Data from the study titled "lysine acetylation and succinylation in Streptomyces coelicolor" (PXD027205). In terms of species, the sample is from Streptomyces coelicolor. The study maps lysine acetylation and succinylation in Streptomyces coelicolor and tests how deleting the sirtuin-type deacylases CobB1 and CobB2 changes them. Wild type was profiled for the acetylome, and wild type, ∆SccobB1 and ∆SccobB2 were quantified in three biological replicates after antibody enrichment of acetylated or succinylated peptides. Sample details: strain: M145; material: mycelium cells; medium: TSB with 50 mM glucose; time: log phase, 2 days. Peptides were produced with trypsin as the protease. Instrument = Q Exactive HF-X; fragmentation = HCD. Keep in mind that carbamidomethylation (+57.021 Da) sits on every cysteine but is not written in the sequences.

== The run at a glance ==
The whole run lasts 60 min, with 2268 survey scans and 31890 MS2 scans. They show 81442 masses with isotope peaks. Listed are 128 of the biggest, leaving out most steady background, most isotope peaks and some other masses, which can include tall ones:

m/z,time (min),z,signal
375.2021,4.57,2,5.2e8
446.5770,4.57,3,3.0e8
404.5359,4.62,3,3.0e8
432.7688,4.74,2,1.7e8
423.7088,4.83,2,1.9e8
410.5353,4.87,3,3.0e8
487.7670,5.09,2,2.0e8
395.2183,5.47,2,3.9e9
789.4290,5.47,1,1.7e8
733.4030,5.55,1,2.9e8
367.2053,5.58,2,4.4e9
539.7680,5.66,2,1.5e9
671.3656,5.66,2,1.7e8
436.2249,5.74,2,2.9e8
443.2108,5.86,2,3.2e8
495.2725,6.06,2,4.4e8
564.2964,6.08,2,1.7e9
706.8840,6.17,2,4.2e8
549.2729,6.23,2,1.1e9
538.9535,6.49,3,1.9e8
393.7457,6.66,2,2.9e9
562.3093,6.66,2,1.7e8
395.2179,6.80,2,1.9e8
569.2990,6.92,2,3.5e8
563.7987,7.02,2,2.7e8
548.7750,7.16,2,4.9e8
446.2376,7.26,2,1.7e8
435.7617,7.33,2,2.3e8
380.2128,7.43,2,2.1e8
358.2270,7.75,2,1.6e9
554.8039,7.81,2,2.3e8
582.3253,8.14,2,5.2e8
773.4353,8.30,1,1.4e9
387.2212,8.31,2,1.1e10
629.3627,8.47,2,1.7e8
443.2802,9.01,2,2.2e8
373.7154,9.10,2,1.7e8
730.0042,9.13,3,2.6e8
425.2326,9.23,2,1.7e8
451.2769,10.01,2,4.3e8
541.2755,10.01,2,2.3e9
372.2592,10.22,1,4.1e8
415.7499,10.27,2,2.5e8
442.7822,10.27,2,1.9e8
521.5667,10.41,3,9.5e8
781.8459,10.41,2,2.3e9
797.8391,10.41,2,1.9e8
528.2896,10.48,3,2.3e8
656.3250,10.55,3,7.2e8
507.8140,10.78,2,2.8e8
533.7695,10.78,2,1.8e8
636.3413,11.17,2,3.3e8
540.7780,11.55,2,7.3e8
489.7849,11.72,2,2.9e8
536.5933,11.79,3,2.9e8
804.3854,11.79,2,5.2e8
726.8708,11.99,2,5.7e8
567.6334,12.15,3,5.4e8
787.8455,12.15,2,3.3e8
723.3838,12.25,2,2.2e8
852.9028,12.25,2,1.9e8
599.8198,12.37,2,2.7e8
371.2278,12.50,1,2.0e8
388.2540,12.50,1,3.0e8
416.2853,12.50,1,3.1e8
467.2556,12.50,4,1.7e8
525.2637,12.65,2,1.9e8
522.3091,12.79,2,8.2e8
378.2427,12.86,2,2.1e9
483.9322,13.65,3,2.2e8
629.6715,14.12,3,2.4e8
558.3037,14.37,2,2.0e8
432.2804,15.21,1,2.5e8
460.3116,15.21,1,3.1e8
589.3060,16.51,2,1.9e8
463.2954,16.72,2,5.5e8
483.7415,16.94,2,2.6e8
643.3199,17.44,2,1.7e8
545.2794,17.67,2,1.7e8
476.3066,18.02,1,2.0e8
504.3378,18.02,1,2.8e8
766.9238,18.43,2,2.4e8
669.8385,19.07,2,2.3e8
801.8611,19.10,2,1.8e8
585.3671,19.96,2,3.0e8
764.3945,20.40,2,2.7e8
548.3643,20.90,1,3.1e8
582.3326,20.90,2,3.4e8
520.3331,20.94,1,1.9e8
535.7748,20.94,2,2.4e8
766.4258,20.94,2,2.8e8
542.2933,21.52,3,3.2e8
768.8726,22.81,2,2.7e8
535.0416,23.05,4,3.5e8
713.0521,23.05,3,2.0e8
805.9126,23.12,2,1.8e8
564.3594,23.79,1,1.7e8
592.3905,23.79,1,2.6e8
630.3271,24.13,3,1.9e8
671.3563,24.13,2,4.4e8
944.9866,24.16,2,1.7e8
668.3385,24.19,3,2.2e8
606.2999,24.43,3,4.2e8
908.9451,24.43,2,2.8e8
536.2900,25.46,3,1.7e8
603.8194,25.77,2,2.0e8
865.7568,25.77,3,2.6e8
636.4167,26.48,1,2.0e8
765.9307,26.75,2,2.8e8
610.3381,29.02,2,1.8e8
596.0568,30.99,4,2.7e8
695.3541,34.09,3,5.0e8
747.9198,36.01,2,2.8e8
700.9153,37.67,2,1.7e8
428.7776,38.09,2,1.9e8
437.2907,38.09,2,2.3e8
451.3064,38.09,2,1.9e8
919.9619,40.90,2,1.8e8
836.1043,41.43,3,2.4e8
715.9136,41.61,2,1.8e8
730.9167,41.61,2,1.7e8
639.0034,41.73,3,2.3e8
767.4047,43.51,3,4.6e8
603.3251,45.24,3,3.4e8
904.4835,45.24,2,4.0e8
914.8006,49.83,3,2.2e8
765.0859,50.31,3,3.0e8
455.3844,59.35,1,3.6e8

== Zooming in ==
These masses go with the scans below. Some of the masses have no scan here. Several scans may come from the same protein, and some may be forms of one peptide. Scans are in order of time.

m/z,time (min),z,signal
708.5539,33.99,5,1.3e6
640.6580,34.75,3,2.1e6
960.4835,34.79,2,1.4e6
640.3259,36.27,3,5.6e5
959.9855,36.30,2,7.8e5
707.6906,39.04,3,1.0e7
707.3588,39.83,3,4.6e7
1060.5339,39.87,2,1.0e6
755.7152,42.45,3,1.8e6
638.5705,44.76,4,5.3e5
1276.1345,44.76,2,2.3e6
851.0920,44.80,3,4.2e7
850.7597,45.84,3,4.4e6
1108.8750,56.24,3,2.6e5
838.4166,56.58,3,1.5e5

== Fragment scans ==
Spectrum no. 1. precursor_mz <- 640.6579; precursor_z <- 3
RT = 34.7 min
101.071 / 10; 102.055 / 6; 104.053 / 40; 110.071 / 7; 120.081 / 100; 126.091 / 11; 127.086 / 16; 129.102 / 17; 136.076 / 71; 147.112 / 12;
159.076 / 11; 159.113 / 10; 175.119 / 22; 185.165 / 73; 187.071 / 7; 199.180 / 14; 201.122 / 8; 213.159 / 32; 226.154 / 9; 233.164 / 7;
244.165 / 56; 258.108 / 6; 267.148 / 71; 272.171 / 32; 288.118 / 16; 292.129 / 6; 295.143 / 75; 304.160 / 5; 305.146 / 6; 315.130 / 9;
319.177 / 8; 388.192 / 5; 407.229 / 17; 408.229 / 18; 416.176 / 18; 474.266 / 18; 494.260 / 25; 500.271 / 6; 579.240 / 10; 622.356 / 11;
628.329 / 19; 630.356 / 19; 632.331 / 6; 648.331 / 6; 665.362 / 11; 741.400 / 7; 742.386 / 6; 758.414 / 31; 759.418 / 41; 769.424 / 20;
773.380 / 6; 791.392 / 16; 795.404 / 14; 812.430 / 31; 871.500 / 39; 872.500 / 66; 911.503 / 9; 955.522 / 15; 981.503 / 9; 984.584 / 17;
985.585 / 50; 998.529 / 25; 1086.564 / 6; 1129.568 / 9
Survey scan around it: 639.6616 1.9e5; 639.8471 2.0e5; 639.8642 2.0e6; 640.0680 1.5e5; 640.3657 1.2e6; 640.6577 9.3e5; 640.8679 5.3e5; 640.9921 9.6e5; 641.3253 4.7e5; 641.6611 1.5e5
Interpreted peaks: imm(Q) (101.071), imm(E) (102.055), imm(M) (104.053), imm(F) (120.081), y1-H2O (129.102), imm(Y) (136.076), y1 (147.112), internal TG (159.076), a2 (185.165), internal GE (187.071), internal VT (201.122), b2 (213.159), y2-H2O (226.154), y2 (244.165), internal EQ (258.108), internal TGE (288.118), internal QY (292.129), internal GEQ (315.130), internal FK[Carbamyl] (319.177), y3 (407.229), internal TGEQ (416.176), y4 (494.260), b5 (500.271), b6 (628.329), y5-NH3 (648.331), y5 (665.362), b7-H2O (773.380), b7 (791.392), y6-NH3 (795.404), y6 (812.430), y7 (911.503), y8-NH3 (981.503), y8 (998.529), y9 (1129.568)
Leading candidate: IVTGEQYMSVFK[Carbamyl]SYPK [90%]
From: Solute-binding protein (SCO6009, O50503)

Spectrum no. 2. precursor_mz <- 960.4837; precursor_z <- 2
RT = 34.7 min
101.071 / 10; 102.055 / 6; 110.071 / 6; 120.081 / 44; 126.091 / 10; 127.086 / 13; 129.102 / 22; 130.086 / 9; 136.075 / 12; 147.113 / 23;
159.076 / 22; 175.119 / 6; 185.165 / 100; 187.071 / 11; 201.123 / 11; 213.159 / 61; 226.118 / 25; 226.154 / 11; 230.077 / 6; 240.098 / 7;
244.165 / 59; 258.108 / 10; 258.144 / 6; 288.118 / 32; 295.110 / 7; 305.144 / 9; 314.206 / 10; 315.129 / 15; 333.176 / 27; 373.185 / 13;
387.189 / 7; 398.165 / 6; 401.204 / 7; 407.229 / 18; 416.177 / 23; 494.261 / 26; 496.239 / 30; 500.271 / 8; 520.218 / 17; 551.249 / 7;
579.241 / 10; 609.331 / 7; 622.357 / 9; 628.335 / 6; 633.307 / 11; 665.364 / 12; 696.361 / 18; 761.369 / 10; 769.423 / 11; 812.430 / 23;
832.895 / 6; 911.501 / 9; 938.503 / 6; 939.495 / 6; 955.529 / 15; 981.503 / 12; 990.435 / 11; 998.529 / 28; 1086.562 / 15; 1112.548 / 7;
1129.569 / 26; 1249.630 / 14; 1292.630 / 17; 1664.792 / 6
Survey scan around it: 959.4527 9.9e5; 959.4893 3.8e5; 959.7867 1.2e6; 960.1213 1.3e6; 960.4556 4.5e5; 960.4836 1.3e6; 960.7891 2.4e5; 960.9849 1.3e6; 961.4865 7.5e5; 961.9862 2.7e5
The same neutral mass as scan 1, at another charge and at about the same time. Shared peaks include that scan's y2, y3, y4, y5, y6, y7, y8 and y9.
Interpreted peaks: imm(Q) (101.071), imm(E) (102.055), imm(F) (120.081), y1-H2O (129.102), y1-NH3 (130.086), imm(Y) (136.075), y1 (147.113), internal TG (159.076), a2 (185.165), internal GE (187.071), internal VT (201.123), b2 (213.159), y2-H2O (226.154), internal EQ-H2O (240.098), y2 (244.165), internal EQ (258.108), internal VTG (258.144), internal TGE (288.118), internal YM (295.110), b3 (314.206), internal GEQ (315.129), internal VTGE (387.189), y3 (407.229), internal TGEQ (416.177), y4 (494.261), b5 (500.271), b6 (628.335), y5 (665.364), y6 (812.430), y7 (911.501), y8-NH3 (981.503), y8 (998.529), y9-NH3 (1112.548), y9 (1129.569), y10 (1292.630)
Leading candidate: IVTGEQYMSVFK[Carbamyl]SYPK [90%]
From: Solute-binding protein (SCO6009, O50503)

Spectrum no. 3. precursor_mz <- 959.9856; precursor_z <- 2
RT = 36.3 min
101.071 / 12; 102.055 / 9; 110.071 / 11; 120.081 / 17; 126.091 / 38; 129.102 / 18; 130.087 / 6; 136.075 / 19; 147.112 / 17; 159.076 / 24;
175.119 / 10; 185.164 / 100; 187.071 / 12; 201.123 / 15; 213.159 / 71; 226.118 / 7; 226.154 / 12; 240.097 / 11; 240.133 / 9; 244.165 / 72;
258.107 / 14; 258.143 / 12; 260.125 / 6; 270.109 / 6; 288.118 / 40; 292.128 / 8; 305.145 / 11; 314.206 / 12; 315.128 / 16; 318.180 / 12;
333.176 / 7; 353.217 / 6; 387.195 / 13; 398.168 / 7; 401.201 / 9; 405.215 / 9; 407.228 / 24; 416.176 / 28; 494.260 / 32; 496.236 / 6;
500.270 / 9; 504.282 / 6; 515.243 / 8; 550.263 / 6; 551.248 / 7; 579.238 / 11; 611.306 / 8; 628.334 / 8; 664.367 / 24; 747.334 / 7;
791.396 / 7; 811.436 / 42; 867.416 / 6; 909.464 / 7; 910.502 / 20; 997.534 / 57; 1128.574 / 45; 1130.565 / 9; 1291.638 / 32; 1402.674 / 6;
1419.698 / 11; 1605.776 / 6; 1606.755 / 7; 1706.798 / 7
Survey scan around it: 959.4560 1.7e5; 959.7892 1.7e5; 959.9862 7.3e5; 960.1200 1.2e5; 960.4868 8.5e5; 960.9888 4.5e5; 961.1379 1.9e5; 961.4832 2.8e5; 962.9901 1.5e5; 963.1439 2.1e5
Relative to scan 1, the neutral mass is about 1.00 Da lighter. The peaks in common include scan 1's b2, b5, b6, b7, y1, y2, y3 and y4. Moved by the same mass: scan 1's y5 to 664.367, y6 to 811.436, y7 to 910.502, y8 to 997.534, y9 to 1128.574.
Interpreted peaks: imm(Q) (101.071), imm(E) (102.055), imm(F) (120.081), imm(K(ac)-NH3) (126.091), y1-H2O (129.102), y1-NH3 (130.087), imm(Y) (136.075), y1 (147.112), internal TG (159.076), a2 (185.164), internal GE (187.071), internal VT (201.123), b2 (213.159), y2-H2O (226.154), internal EQ-H2O (240.097), internal K[Acetyl]S-H2O (240.133), y2 (244.165), internal EQ (258.107), internal K[Acetyl]S (258.143), internal TGE-H2O (270.109), internal TGE (288.118), internal QY (292.128), b3 (314.206), internal GEQ (315.128), internal FK[Acetyl] (318.180), b4-H2O (353.217), internal FK[Acetyl]S (405.215), y3 (407.228), internal TGEQ (416.176), y4 (494.260), b5 (500.270), internal SVFK[Acetyl] (504.282), b6-NH3 (611.306), b6 (628.334), y5 (664.367), b7 (791.396), y6 (811.436), y7 (910.502), y8 (997.534), y9 (1128.574), y10 (1291.638), y11-NH3 (1402.674), y11 (1419.698), y14 (1706.798)
Leading candidate: IVTGEQYMSVFK[Acetyl]SYPK [99%]
From: Solute-binding protein (SCO6009, O50503)

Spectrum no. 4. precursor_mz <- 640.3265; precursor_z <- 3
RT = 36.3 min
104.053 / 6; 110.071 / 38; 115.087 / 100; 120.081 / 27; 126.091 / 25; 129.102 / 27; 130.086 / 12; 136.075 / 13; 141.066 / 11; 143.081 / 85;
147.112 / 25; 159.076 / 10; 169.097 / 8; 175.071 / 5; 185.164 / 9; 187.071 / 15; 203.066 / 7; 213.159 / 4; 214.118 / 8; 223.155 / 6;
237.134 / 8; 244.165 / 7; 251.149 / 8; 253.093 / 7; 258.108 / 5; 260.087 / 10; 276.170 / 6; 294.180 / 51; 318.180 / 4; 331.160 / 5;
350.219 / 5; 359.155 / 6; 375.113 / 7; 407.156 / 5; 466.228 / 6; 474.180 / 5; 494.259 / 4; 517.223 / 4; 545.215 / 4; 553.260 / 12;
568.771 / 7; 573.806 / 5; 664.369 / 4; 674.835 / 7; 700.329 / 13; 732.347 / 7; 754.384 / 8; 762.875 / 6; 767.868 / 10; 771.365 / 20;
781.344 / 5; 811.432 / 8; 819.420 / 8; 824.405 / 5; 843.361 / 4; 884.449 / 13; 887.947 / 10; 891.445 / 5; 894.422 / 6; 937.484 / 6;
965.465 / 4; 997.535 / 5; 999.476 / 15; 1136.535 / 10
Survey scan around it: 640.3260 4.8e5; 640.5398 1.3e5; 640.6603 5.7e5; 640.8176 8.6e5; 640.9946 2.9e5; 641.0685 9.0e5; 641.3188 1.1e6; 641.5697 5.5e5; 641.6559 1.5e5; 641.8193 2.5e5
The same neutral mass as scan 3, in a different charge state and at about the same time. Shared peaks include scan 3's b2, y1, y2, y4, y5, y6 and y8.
Interpreted peaks: imm(M) (104.053), imm(F) (120.081), imm(K(ac)-NH3) (126.091), y1-H2O (129.102), y1-NH3 (130.086), imm(Y) (136.075), y1 (147.112), a2 (185.164), b2 (213.159), y2 (244.165), y4 (494.259), y5 (664.369), y6 (811.432), y8 (997.535)
Leading candidate: IVTGEQYMSVFK[Acetyl]SYPK [90%]
From: Solute-binding protein (SCO6009, O50503)

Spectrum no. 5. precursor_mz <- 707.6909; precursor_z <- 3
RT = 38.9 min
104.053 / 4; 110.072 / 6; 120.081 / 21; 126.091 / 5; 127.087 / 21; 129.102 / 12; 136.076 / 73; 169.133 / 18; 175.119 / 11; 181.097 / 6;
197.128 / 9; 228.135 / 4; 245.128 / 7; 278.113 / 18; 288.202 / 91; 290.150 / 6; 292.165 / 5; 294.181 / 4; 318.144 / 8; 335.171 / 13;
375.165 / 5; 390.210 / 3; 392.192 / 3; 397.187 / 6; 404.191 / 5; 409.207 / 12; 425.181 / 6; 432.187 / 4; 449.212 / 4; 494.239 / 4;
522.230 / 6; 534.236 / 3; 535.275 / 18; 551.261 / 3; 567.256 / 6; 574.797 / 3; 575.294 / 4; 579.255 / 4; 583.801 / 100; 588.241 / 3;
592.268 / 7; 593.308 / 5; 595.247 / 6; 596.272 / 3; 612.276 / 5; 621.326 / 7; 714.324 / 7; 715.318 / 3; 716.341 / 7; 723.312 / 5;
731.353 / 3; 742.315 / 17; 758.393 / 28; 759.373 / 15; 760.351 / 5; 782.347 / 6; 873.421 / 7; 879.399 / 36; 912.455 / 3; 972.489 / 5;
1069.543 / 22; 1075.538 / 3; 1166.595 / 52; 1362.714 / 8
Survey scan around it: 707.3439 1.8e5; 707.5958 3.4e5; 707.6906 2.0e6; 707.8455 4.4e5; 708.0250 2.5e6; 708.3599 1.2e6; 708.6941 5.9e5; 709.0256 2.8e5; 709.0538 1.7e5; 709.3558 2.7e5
Interpreted peaks: imm(H) (110.072), imm(F) (120.081), imm(Y) (136.076), internal PV-CO (169.133), y1 (175.119), internal PV (197.128), internal FP (245.128), internal GGY (278.113), y2 (288.202), internal PVP (294.181), b2-NH3 (318.144), b2 (335.171), b3-NH3 (375.165), b3 (392.192), internal PPVD (409.207), internal GGYF (425.181), b4-NH3 (432.187), b4 (449.212), y9++ (535.275), y10-H2O++ (574.797), b10++ (575.294), y10++ (583.801), b5-NH3 (595.247), b5 (612.276), b6-NH3 (742.315), y6 (758.393), y7 (873.421), y8 (972.489), y9 (1069.543), y10 (1166.595), y12 (1362.714)
Leading candidate: YK[Carbamyl]GGYFPVPPVDHFADLR [55%]; [Carbamyl]-YKGGYFPVPPVDHFADLR [35%]
From: Glutamine synthetase (glnA, P15106)

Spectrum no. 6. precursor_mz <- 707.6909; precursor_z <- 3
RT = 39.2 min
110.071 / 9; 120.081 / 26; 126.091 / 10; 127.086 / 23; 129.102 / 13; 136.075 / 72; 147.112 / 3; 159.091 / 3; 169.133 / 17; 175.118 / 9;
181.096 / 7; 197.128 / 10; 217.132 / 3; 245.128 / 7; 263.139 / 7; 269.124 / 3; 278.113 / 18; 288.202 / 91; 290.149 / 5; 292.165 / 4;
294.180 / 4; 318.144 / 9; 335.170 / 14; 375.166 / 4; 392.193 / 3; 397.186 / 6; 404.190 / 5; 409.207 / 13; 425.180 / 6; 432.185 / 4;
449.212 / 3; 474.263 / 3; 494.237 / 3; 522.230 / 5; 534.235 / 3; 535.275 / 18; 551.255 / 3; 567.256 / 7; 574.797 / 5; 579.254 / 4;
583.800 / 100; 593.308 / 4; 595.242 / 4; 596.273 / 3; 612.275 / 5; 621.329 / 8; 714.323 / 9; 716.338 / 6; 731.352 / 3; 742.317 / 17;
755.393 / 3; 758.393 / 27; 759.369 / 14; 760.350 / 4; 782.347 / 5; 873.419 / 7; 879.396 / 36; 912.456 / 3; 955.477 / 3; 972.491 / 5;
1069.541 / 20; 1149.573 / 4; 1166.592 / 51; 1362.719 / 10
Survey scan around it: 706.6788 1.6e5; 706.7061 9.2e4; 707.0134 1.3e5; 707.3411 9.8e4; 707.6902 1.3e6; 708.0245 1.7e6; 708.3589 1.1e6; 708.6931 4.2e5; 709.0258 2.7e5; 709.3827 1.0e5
Interpreted peaks: imm(H) (110.071), imm(F) (120.081), imm(Y) (136.075), internal PV-CO (169.133), y1 (175.118), internal PV (197.128), internal FP-CO (217.132), internal FP (245.128), internal GGY (278.113), y2 (288.202), internal PVP (294.180), b2-NH3 (318.144), b2 (335.170), b3-NH3 (375.166), b3 (392.193), internal PPVD (409.207), internal GGYF (425.180), b4-NH3 (432.185), b4 (449.212), y4 (474.263), y9++ (535.275), y10-H2O++ (574.797), y10++ (583.800), b5-NH3 (595.242), b5 (612.275), y5 (621.329), b6-NH3 (742.317), y13++ (755.393), y6 (758.393), y7 (873.419), y8 (972.491), y9 (1069.541), b10 (1149.573), y10 (1166.592), y12 (1362.719)
Leading candidate: YK[Carbamyl]GGYFPVPPVDHFADLR [45%]; [Carbamyl]-YKGGYFPVPPVDHFADLR [40%]
From: Glutamine synthetase (glnA, P15106)

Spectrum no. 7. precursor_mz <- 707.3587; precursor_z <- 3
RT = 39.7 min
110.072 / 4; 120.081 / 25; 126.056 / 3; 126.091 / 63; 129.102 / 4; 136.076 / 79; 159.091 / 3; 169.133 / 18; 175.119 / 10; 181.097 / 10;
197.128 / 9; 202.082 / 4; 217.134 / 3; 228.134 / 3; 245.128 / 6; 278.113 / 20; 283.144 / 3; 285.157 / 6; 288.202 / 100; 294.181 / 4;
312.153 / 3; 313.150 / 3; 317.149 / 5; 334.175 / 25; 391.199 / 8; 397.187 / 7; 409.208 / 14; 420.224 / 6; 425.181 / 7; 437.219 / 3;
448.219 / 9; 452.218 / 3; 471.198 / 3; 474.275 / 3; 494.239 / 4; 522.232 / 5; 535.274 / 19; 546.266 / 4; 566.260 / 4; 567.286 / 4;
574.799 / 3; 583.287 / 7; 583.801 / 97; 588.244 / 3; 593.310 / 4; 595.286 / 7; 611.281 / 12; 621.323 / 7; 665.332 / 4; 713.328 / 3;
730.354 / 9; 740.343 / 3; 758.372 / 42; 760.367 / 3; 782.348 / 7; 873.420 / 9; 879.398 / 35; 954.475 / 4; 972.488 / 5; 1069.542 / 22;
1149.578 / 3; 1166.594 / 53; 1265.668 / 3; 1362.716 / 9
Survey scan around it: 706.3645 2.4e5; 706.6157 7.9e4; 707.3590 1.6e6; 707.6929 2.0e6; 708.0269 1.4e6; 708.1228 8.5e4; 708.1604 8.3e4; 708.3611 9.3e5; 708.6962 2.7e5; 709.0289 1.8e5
Interpreted peaks: imm(H) (110.072), imm(F) (120.081), imm(K(ac)-NH3) (126.091), imm(Y) (136.076), internal PV-CO (169.133), y1 (175.119), internal PV (197.128), internal FP-CO (217.134), internal K[Acetyl]G (228.134), internal FP (245.128), internal GGY (278.113), internal K[Acetyl]GG (285.157), y2 (288.202), internal PVP (294.181), internal PVD (312.153), b2-NH3 (317.149), b2 (334.175), b3 (391.199), internal PPVD (409.208), a4 (420.224), internal GGYF (425.181), y7++ (437.219), b4 (448.219), internal DHFA (471.198), y9++ (535.274), internal PPVDH (546.266), a5 (583.287), y10++ (583.801), b5 (611.281), b6-H2O (740.343), y7 (873.420), b8 (954.475), y8 (972.488), y9 (1069.542), y10-NH3 (1149.578), y10 (1166.594), y11 (1265.668), y12 (1362.716)
Leading candidate: YK[Acetyl]GGYFPVPPVDHFADLR [99%]
From: Glutamine synthetase (glnA, P15106)

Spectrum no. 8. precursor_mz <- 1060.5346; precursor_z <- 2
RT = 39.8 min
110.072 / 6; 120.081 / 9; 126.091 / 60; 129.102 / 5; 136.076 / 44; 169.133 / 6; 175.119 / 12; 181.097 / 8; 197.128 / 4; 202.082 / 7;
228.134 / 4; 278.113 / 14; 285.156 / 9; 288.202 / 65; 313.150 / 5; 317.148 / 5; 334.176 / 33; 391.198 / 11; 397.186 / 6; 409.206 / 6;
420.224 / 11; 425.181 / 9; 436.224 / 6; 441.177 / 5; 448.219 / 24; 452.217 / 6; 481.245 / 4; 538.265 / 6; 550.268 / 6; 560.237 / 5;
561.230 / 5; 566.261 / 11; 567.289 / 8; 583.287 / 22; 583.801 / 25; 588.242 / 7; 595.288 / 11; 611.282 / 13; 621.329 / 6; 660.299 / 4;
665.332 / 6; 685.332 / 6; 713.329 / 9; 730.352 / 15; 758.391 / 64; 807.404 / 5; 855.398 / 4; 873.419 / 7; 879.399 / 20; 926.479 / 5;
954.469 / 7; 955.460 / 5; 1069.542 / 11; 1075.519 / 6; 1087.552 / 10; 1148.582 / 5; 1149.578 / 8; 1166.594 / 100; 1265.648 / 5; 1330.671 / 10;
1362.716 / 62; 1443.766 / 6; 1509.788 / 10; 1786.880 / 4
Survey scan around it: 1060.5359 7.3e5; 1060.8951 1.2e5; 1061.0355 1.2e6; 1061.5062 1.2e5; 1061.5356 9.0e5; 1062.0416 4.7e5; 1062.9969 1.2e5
Same neutral mass as scan 7, at another charge and at about the same time. The peaks in common include scan 7's b8, y1, y2, y7, y9, y10, y10++ and y12.
Interpreted peaks: imm(H) (110.072), imm(F) (120.081), imm(K(ac)-NH3) (126.091), imm(Y) (136.076), internal PV-CO (169.133), y1 (175.119), internal PV (197.128), internal K[Acetyl]G (228.134), internal GGY (278.113), internal K[Acetyl]GG (285.156), y2 (288.202), b2-NH3 (317.148), b2 (334.176), b3 (391.198), internal PPVD (409.206), a4 (420.224), internal GGYF (425.181), b4 (448.219), a5 (583.287), y10++ (583.801), b5 (611.282), y5 (621.329), y6 (758.391), b7 (855.398), y7 (873.419), a8 (926.479), b8 (954.469), y8-NH3 (955.460), y9 (1069.542), b10 (1148.582), y10-NH3 (1149.578), y10 (1166.594), y12 (1362.716), y13 (1509.788), y16 (1786.880)
Leading candidate: YK[Acetyl]GGYFPVPPVDHFADLR [98%]
From: Glutamine synthetase (glnA, P15106)

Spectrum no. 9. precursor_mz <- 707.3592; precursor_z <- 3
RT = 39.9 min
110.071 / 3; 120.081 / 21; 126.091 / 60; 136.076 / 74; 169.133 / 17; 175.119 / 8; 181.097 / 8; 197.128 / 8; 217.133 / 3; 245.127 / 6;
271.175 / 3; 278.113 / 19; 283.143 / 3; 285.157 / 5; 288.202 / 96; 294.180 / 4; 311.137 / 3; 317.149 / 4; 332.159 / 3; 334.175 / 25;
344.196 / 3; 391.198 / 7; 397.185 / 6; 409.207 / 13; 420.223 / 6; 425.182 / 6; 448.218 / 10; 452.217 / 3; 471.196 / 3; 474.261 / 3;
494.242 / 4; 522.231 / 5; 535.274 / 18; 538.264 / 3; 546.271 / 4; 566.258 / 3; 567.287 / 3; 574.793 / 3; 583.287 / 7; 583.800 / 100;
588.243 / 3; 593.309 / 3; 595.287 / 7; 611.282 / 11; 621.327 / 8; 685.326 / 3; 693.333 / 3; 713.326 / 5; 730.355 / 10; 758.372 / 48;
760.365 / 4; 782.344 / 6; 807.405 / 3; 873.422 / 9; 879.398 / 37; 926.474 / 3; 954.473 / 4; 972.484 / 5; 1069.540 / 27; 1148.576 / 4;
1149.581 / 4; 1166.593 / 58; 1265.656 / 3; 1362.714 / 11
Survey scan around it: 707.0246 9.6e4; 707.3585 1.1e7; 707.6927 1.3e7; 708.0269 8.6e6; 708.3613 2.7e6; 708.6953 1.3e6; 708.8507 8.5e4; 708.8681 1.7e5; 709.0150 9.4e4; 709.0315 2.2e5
Same neutral mass as scan 8, in a different charge state and at about the same time. The peaks in common include that scan's b10, y1, y2, y7, y9, y10, y10++ and y12.
Interpreted peaks: imm(H) (110.071), imm(F) (120.081), imm(K(ac)-NH3) (126.091), imm(Y) (136.076), internal PV-CO (169.133), y1 (175.119), internal PV (197.128), internal FP-CO (217.133), internal FP (245.127), y2-NH3 (271.175), internal GGY (278.113), internal YF-CO (283.143), internal K[Acetyl]GG (285.157), y2 (288.202), internal PVP (294.180), internal YF (311.137), b2-NH3 (317.149), b2 (334.175), internal FPV (344.196), b3 (391.198), internal PPVD (409.207), a4 (420.223), internal GGYF (425.182), b4 (448.218), internal DHFA (471.196), y4 (474.261), y9++ (535.274), b10++ (574.793), a5 (583.287), y10++ (583.800), b5 (611.282), internal PPVDHF (693.333), y7 (873.422), a8 (926.474), b8 (954.473), y8 (972.484), y9 (1069.540), b10 (1148.576), b10 iso1 (1149.581), y10 (1166.593), y11 (1265.656), y12 (1362.714)
Leading candidate: YK[Acetyl]GGYFPVPPVDHFADLR [98%]
From: Glutamine synthetase (glnA, P15106)

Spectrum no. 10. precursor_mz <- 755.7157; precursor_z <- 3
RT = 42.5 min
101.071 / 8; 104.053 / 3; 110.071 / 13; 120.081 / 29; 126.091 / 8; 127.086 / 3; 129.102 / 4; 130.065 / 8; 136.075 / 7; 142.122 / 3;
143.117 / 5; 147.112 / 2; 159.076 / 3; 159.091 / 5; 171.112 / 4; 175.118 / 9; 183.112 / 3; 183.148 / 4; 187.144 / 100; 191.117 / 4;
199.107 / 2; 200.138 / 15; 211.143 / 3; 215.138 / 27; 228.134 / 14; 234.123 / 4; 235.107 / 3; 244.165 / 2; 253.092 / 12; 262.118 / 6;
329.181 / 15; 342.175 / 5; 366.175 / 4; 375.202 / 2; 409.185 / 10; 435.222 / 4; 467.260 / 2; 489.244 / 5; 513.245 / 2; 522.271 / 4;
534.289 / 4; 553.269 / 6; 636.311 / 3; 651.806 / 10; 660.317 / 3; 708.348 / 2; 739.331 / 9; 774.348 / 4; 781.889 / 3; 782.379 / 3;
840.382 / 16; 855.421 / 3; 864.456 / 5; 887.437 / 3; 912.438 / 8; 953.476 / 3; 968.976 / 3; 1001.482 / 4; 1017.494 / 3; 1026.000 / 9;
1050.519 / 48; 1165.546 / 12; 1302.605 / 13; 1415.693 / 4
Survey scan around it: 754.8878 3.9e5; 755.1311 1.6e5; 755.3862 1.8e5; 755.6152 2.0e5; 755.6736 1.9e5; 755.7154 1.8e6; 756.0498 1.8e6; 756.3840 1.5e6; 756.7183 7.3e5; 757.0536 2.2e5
Interpreted peaks: imm(Q) (101.071), imm(H) (110.071), imm(F) (120.081), imm(Y) (136.075), internal TG (159.076), y1 (175.118), internal PI-CO (183.148), a2 (187.144), internal LN-CO (200.138), internal PI (211.143), b2 (215.138), internal LN (228.134), internal NF-CO (234.123), internal HD (253.092), internal NF (262.118), b3 (329.181), internal NIN (342.175), internal IHD (366.175), internal INF (375.202), internal NFF (409.185), internal NINF (489.244), internal FIHD (513.245), internal INFF (522.271), y4 (553.269), y11++ (651.806), y12++ (708.348), y6 (739.331), y13++ (781.889), y7 (840.382), y14++ (855.421), y15++ (912.438), y16++ (968.976), y17-NH3++ (1017.494), y17++ (1026.000), y9 (1050.519), y10 (1165.546), y11 (1302.605), y12 (1415.693)
Leading candidate: TLNINFFIHDPITGEQYSR [99%]
From: Glutamine synthetase (glnA, P15106)

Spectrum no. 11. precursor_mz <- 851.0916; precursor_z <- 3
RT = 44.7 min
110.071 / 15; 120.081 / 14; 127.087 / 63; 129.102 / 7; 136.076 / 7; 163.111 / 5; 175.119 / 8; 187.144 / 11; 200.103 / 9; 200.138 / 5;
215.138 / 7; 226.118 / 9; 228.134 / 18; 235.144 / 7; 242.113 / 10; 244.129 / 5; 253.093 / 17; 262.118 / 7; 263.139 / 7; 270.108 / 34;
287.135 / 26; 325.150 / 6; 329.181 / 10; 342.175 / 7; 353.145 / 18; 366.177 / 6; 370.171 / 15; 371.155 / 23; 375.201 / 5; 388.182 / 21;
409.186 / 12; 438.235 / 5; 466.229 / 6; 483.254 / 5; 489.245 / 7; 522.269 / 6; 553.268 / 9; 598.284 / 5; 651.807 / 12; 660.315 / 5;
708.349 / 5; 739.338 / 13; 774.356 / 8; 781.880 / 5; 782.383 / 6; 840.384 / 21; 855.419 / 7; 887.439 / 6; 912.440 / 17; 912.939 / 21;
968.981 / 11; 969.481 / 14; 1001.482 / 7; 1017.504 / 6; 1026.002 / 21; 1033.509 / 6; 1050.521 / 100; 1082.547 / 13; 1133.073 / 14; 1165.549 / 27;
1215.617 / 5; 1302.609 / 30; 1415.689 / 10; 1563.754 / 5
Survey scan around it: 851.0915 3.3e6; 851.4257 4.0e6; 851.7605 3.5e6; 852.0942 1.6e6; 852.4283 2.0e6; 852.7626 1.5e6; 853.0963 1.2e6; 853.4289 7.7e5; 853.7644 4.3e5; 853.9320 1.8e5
Interpreted peaks: imm(H) (110.071), imm(F) (120.081), imm(Y) (136.076), y1 (175.119), internal TL-CO (187.144), internal LN-CO (200.138), internal TL (215.138), internal LN (228.134), internal HD (253.093), internal NF (262.118), internal TLN (329.181), internal NIN (342.175), internal IHD (366.177), y6++ (370.171), internal INF (375.201), internal NFF (409.186), internal NINF (489.245), internal INFF (522.269), y4 (553.268), y11++ (651.807), y12++ (708.349), y6 (739.338), y13++ (781.880), y13++ iso1 (782.383), y7 (840.384), y14++ (855.419), y15++ (912.440), y15++ iso1 (912.939), y16++ (968.981), y16++ iso1 (969.481), y17++ (1026.002), y9 (1050.521), y18++ (1082.547), y19++ (1133.073), y10 (1165.549), y11 (1302.609), y12 (1415.689)
Leading candidate: DK[Acetyl]TLNINFFIHDPITGEQYSR via the M+1 peak [99%]
From: Glutamine synthetase (glnA, P15106)

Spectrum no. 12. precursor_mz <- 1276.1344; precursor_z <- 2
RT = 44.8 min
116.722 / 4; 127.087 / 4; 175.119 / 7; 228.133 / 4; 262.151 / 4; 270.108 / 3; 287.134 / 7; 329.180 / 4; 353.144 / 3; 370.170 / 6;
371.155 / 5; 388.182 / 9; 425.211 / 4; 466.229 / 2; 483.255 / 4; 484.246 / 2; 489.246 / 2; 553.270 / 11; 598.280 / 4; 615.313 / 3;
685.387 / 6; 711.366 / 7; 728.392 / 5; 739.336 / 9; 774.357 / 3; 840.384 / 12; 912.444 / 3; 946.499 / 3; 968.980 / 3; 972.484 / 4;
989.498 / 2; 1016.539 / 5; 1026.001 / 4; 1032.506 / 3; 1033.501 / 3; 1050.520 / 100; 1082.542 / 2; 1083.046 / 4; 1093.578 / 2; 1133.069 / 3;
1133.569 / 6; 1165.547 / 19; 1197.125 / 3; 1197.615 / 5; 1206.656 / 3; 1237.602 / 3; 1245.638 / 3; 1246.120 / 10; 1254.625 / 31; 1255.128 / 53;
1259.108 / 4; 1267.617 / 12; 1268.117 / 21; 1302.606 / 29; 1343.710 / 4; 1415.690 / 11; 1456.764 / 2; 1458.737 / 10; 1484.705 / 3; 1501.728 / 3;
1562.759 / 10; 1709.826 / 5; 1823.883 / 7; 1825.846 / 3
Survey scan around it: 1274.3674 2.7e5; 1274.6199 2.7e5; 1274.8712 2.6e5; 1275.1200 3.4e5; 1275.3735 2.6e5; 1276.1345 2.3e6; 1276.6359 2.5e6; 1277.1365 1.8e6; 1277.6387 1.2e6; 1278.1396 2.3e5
Compared with scan 10, this peptide measures about 286.13 Da heavier. Recurring here: that scan's y7, y9, y10, y11, y12, y15++, y16++ and y17++. Moved by the same mass: scan 10's b3 to 615.313 (b5 here).
Interpreted peaks: y1 (175.119), internal LN (228.133), y2 (262.151), b2-NH3 (270.108), b2 (287.134), internal TLN (329.180), b3-H2O (370.170), b3-NH3 (371.155), b3 (388.182), y3 (425.211), b4-H2O (483.255), internal NINF (489.246), y4 (553.270), b5-NH3 (598.280), b5 (615.313), b6-NH3 (711.366), b6 (728.392), y6 (739.336), y7 (840.384), y15++ (912.444), y16++ (968.980), b8-NH3 (972.484), b8 (989.498), y17++ (1026.001), y9-H2O (1032.506), y9-NH3 (1033.501), y9 (1050.520), y18++ (1082.542), y18++ iso1 (1083.046), y19++ (1133.069), y19++ iso1 (1133.569), y10 (1165.547), prec-NH3++ (1267.617), prec-NH3++ iso1 (1268.117), y11 (1302.606), y12 (1415.690), b12-NH3 (1484.705), b12 (1501.728), y13 (1562.759), y14 (1709.826), y15 (1823.883)
Leading candidate: DK[Carbamyl]TLNINFFIHDPITGEQYSR [80%]; [Carbamyl]-DKTLNINFFIHDPITGEQYSR [10%]
From: Glutamine synthetase (glnA, P15106)

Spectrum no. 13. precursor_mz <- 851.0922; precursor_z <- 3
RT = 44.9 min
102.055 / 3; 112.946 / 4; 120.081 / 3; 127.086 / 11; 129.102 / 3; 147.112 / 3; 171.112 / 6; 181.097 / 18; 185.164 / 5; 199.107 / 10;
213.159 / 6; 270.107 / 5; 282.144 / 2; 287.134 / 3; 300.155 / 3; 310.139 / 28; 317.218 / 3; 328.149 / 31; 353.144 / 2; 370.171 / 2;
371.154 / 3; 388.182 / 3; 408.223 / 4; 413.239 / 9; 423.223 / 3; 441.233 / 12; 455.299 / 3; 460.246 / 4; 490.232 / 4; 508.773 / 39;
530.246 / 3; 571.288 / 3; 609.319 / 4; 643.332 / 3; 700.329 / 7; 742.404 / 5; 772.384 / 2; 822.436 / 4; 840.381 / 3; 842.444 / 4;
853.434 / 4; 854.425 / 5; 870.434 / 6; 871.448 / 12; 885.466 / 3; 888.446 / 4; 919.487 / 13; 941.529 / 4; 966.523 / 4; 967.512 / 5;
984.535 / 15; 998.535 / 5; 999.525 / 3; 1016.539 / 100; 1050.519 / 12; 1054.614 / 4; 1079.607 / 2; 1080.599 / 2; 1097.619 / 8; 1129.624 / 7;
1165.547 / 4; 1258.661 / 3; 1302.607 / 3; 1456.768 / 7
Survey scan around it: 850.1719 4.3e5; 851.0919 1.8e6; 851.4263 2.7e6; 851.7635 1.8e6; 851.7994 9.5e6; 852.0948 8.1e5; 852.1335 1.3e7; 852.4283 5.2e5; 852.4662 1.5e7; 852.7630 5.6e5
Interpreted peaks: imm(E) (102.055), imm(F) (120.081), b2-NH3 (270.107), b2 (287.134), y6++ (370.171), b3-NH3 (371.154), b3 (388.182), y7 (840.381), b7 (842.444), y9 (1050.519), y10 (1165.547), y11 (1302.607)
Leading candidate: [Carbamyl]-DKTLNINFFIHDPITGEQYSR [25%]; DK[Carbamyl]TLNINFFIHDPITGEQYSR [15%]; none of these [60%]
From: Glutamine synthetase (glnA, P15106), if the peptide is right

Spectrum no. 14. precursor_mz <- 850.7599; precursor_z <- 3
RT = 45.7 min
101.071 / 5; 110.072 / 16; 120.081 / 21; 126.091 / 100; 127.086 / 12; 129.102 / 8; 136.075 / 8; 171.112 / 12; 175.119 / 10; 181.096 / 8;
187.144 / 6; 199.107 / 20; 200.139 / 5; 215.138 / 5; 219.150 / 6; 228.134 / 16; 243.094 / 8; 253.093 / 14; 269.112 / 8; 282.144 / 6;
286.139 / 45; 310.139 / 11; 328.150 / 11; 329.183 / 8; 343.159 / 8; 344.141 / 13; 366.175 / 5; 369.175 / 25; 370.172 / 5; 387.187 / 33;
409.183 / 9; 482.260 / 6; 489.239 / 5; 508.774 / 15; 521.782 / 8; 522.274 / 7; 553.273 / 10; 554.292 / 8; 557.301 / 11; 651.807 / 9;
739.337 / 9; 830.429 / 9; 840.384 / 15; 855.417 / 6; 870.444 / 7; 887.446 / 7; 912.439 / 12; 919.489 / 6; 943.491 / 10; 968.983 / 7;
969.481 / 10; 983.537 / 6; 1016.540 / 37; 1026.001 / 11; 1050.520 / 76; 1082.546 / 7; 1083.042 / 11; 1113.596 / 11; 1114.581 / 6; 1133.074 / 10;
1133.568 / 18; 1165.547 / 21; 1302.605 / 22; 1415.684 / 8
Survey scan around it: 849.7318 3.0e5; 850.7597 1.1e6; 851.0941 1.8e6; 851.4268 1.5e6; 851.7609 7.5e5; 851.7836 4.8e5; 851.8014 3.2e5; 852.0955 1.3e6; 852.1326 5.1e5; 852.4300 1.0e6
Relative to scan 10, the neutral mass is about 285.13 Da heavier. Recurring here: that scan's y10, y11, y11++, y12, y14++, y15++, y16++ and y17++.
Interpreted peaks: imm(Q) (101.071), imm(H) (110.072), imm(F) (120.081), imm(K(ac)-NH3) (126.091), imm(Y) (136.075), y1 (175.119), internal TL-CO (187.144), internal LN-CO (200.139), internal TL (215.138), internal LN (228.134), internal HD (253.093), b2-NH3 (269.112), b2 (286.139), internal TLN (329.183), internal IHD (366.175), b3-H2O (369.175), y6++ (370.172), b3 (387.187), b4-H2O (482.260), internal INFF (522.274), y4 (553.273), y11++ (651.807), y6 (739.337), y7 (840.384), y14++ (855.417), y15++ (912.439), y16++ (968.983), y16++ iso1 (969.481), y17++ (1026.001), y9 (1050.520), y18++ (1082.546), y18++ iso1 (1083.042), y19++ (1133.074), y19++ iso1 (1133.568), y10 (1165.547), y11 (1302.605), y12 (1415.684)
Leading candidate: DK[Acetyl]TLNINFFIHDPITGEQYSR [99%]
From: Glutamine synthetase (glnA, P15106)

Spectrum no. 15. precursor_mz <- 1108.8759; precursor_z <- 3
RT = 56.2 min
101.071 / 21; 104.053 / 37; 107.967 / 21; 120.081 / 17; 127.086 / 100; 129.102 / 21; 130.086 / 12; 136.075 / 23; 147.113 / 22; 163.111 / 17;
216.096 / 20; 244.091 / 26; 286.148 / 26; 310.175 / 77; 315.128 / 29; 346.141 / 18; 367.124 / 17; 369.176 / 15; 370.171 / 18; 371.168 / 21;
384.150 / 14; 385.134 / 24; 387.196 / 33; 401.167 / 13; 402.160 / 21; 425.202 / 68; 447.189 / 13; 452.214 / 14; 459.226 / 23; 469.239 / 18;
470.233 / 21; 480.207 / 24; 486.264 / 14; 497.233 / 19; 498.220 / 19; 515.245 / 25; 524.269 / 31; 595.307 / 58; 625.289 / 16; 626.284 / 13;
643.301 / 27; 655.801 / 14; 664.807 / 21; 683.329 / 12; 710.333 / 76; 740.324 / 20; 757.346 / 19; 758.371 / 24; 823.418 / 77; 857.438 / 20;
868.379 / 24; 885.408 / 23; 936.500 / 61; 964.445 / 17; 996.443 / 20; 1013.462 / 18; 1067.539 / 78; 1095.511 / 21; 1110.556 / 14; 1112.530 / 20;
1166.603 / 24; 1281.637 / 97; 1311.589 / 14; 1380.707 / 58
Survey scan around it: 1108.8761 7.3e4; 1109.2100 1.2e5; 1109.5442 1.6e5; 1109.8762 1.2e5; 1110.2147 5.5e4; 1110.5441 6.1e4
Interpreted peaks: a1 (101.071), imm(M) (104.053), y1-H2O (129.102), y1-NH3 (130.086), imm(Y) (136.075), y1 (147.113), a2 (216.096), b2 (244.091), y2 (310.175), b3 (315.128), internal DVM (346.141), internal QNQ (371.168), b4-H2O (384.150), b4-NH3 (385.134), internal DAVD (401.167), b4 (402.160), y3 (425.202), internal VDTM (447.189), internal DVMI (459.226), internal NQQV (470.233), b5-H2O (497.233), b5-NH3 (498.220), b5 (515.245), y4 (524.269), y5 (595.307), b6-H2O (625.289), b6 (643.301), y6 (710.333), b7-NH3 (740.324), b7 (757.346), y7 (823.418), b8-NH3 (868.379), b8 (885.408), y8 (936.500), b9-NH3 (996.443), b9 (1013.462), y9 (1067.539), b10-NH3 (1095.511), b10 (1112.530), y10 (1166.603), y11 (1281.637), b12-NH3 (1311.589), y12 (1380.707)
Leading candidate: QDASLQNQQVDTMVTNK[Acetyl]VDVMIIDAVDYK via the M+1 peak [98%]
From: Solute-binding protein (SCO6009, O50503)

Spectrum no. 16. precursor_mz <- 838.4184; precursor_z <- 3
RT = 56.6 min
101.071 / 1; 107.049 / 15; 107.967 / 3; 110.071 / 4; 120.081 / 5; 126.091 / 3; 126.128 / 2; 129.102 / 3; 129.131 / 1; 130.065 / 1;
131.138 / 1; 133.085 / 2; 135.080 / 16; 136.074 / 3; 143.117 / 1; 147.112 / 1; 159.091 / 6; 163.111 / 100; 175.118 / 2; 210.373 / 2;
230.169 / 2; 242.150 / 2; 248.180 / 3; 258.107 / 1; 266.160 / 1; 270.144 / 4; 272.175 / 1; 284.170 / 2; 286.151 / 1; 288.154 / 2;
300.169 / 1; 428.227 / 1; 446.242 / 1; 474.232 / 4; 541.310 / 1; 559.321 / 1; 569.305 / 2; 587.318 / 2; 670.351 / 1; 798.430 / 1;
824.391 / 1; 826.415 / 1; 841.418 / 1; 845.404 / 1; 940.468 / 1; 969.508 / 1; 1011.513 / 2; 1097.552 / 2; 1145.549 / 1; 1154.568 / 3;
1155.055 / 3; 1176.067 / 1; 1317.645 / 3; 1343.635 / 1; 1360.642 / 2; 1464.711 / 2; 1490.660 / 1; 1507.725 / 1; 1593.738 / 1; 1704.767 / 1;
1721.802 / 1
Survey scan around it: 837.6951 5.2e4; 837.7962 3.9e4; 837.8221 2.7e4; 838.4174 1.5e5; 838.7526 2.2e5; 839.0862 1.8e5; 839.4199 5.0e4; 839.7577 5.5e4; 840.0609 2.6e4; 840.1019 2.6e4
Interpreted peaks: none made
Leading candidate: no peptide assigned

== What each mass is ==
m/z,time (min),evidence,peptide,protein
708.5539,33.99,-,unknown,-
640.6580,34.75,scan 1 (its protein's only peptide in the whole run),IVTGEQYMSVFK[Carbamyl]SYPK,Solute-binding protein (O50503) (rests on one peptide)
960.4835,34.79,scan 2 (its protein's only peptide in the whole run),IVTGEQYMSVFK[Carbamyl]SYPK,Solute-binding protein (O50503) (rests on one peptide)
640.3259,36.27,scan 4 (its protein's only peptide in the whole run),IVTGEQYMSVFK[Acetyl]SYPK,Solute-binding protein (O50503) (rests on one peptide)
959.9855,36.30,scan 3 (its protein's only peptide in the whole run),IVTGEQYMSVFK[Acetyl]SYPK,Solute-binding protein (O50503) (rests on one peptide)
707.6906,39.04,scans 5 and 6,YK[Carbamyl]GGYFPVPPVDHFADLR (site uncertain),glnA
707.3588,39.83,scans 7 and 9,YK[Acetyl]GGYFPVPPVDHFADLR,glnA
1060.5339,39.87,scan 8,YK[Acetyl]GGYFPVPPVDHFADLR,glnA
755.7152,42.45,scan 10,TLNINFFIHDPITGEQYSR,glnA
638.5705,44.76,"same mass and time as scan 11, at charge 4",DK[Acetyl]TLNINFFIHDPITGEQYSR via the M+1 peak,glnA
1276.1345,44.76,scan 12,DK[Carbamyl]TLNINFFIHDPITGEQYSR (site uncertain),glnA
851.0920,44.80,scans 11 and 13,DK[Acetyl]TLNINFFIHDPITGEQYSR via the M+1 peak,glnA
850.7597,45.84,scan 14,DK[Acetyl]TLNINFFIHDPITGEQYSR,glnA
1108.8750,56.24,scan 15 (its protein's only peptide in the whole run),QDASLQNQQVDTMVTNK[Acetyl]VDVMIIDAVDYK via the M+1 peak,Solute-binding protein (O50503) (rests on one peptide)
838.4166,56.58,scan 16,unknown,-

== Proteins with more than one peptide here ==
- Scans 1, 2, 3, 4 and 15: 2 peptides of Solute-binding protein (SCO6009, O50503). These scans cover residues 90-118 and 277-292 of its 371 residues.
- Scans 5, 6, 7, 8, 9, 10, 11, 12 and 14: 3 peptides of Glutamine synthetase (glnA, P15106). These scans cover residues 82-102 and 173-190 of its 469 residues. Scan 13 may belong here too.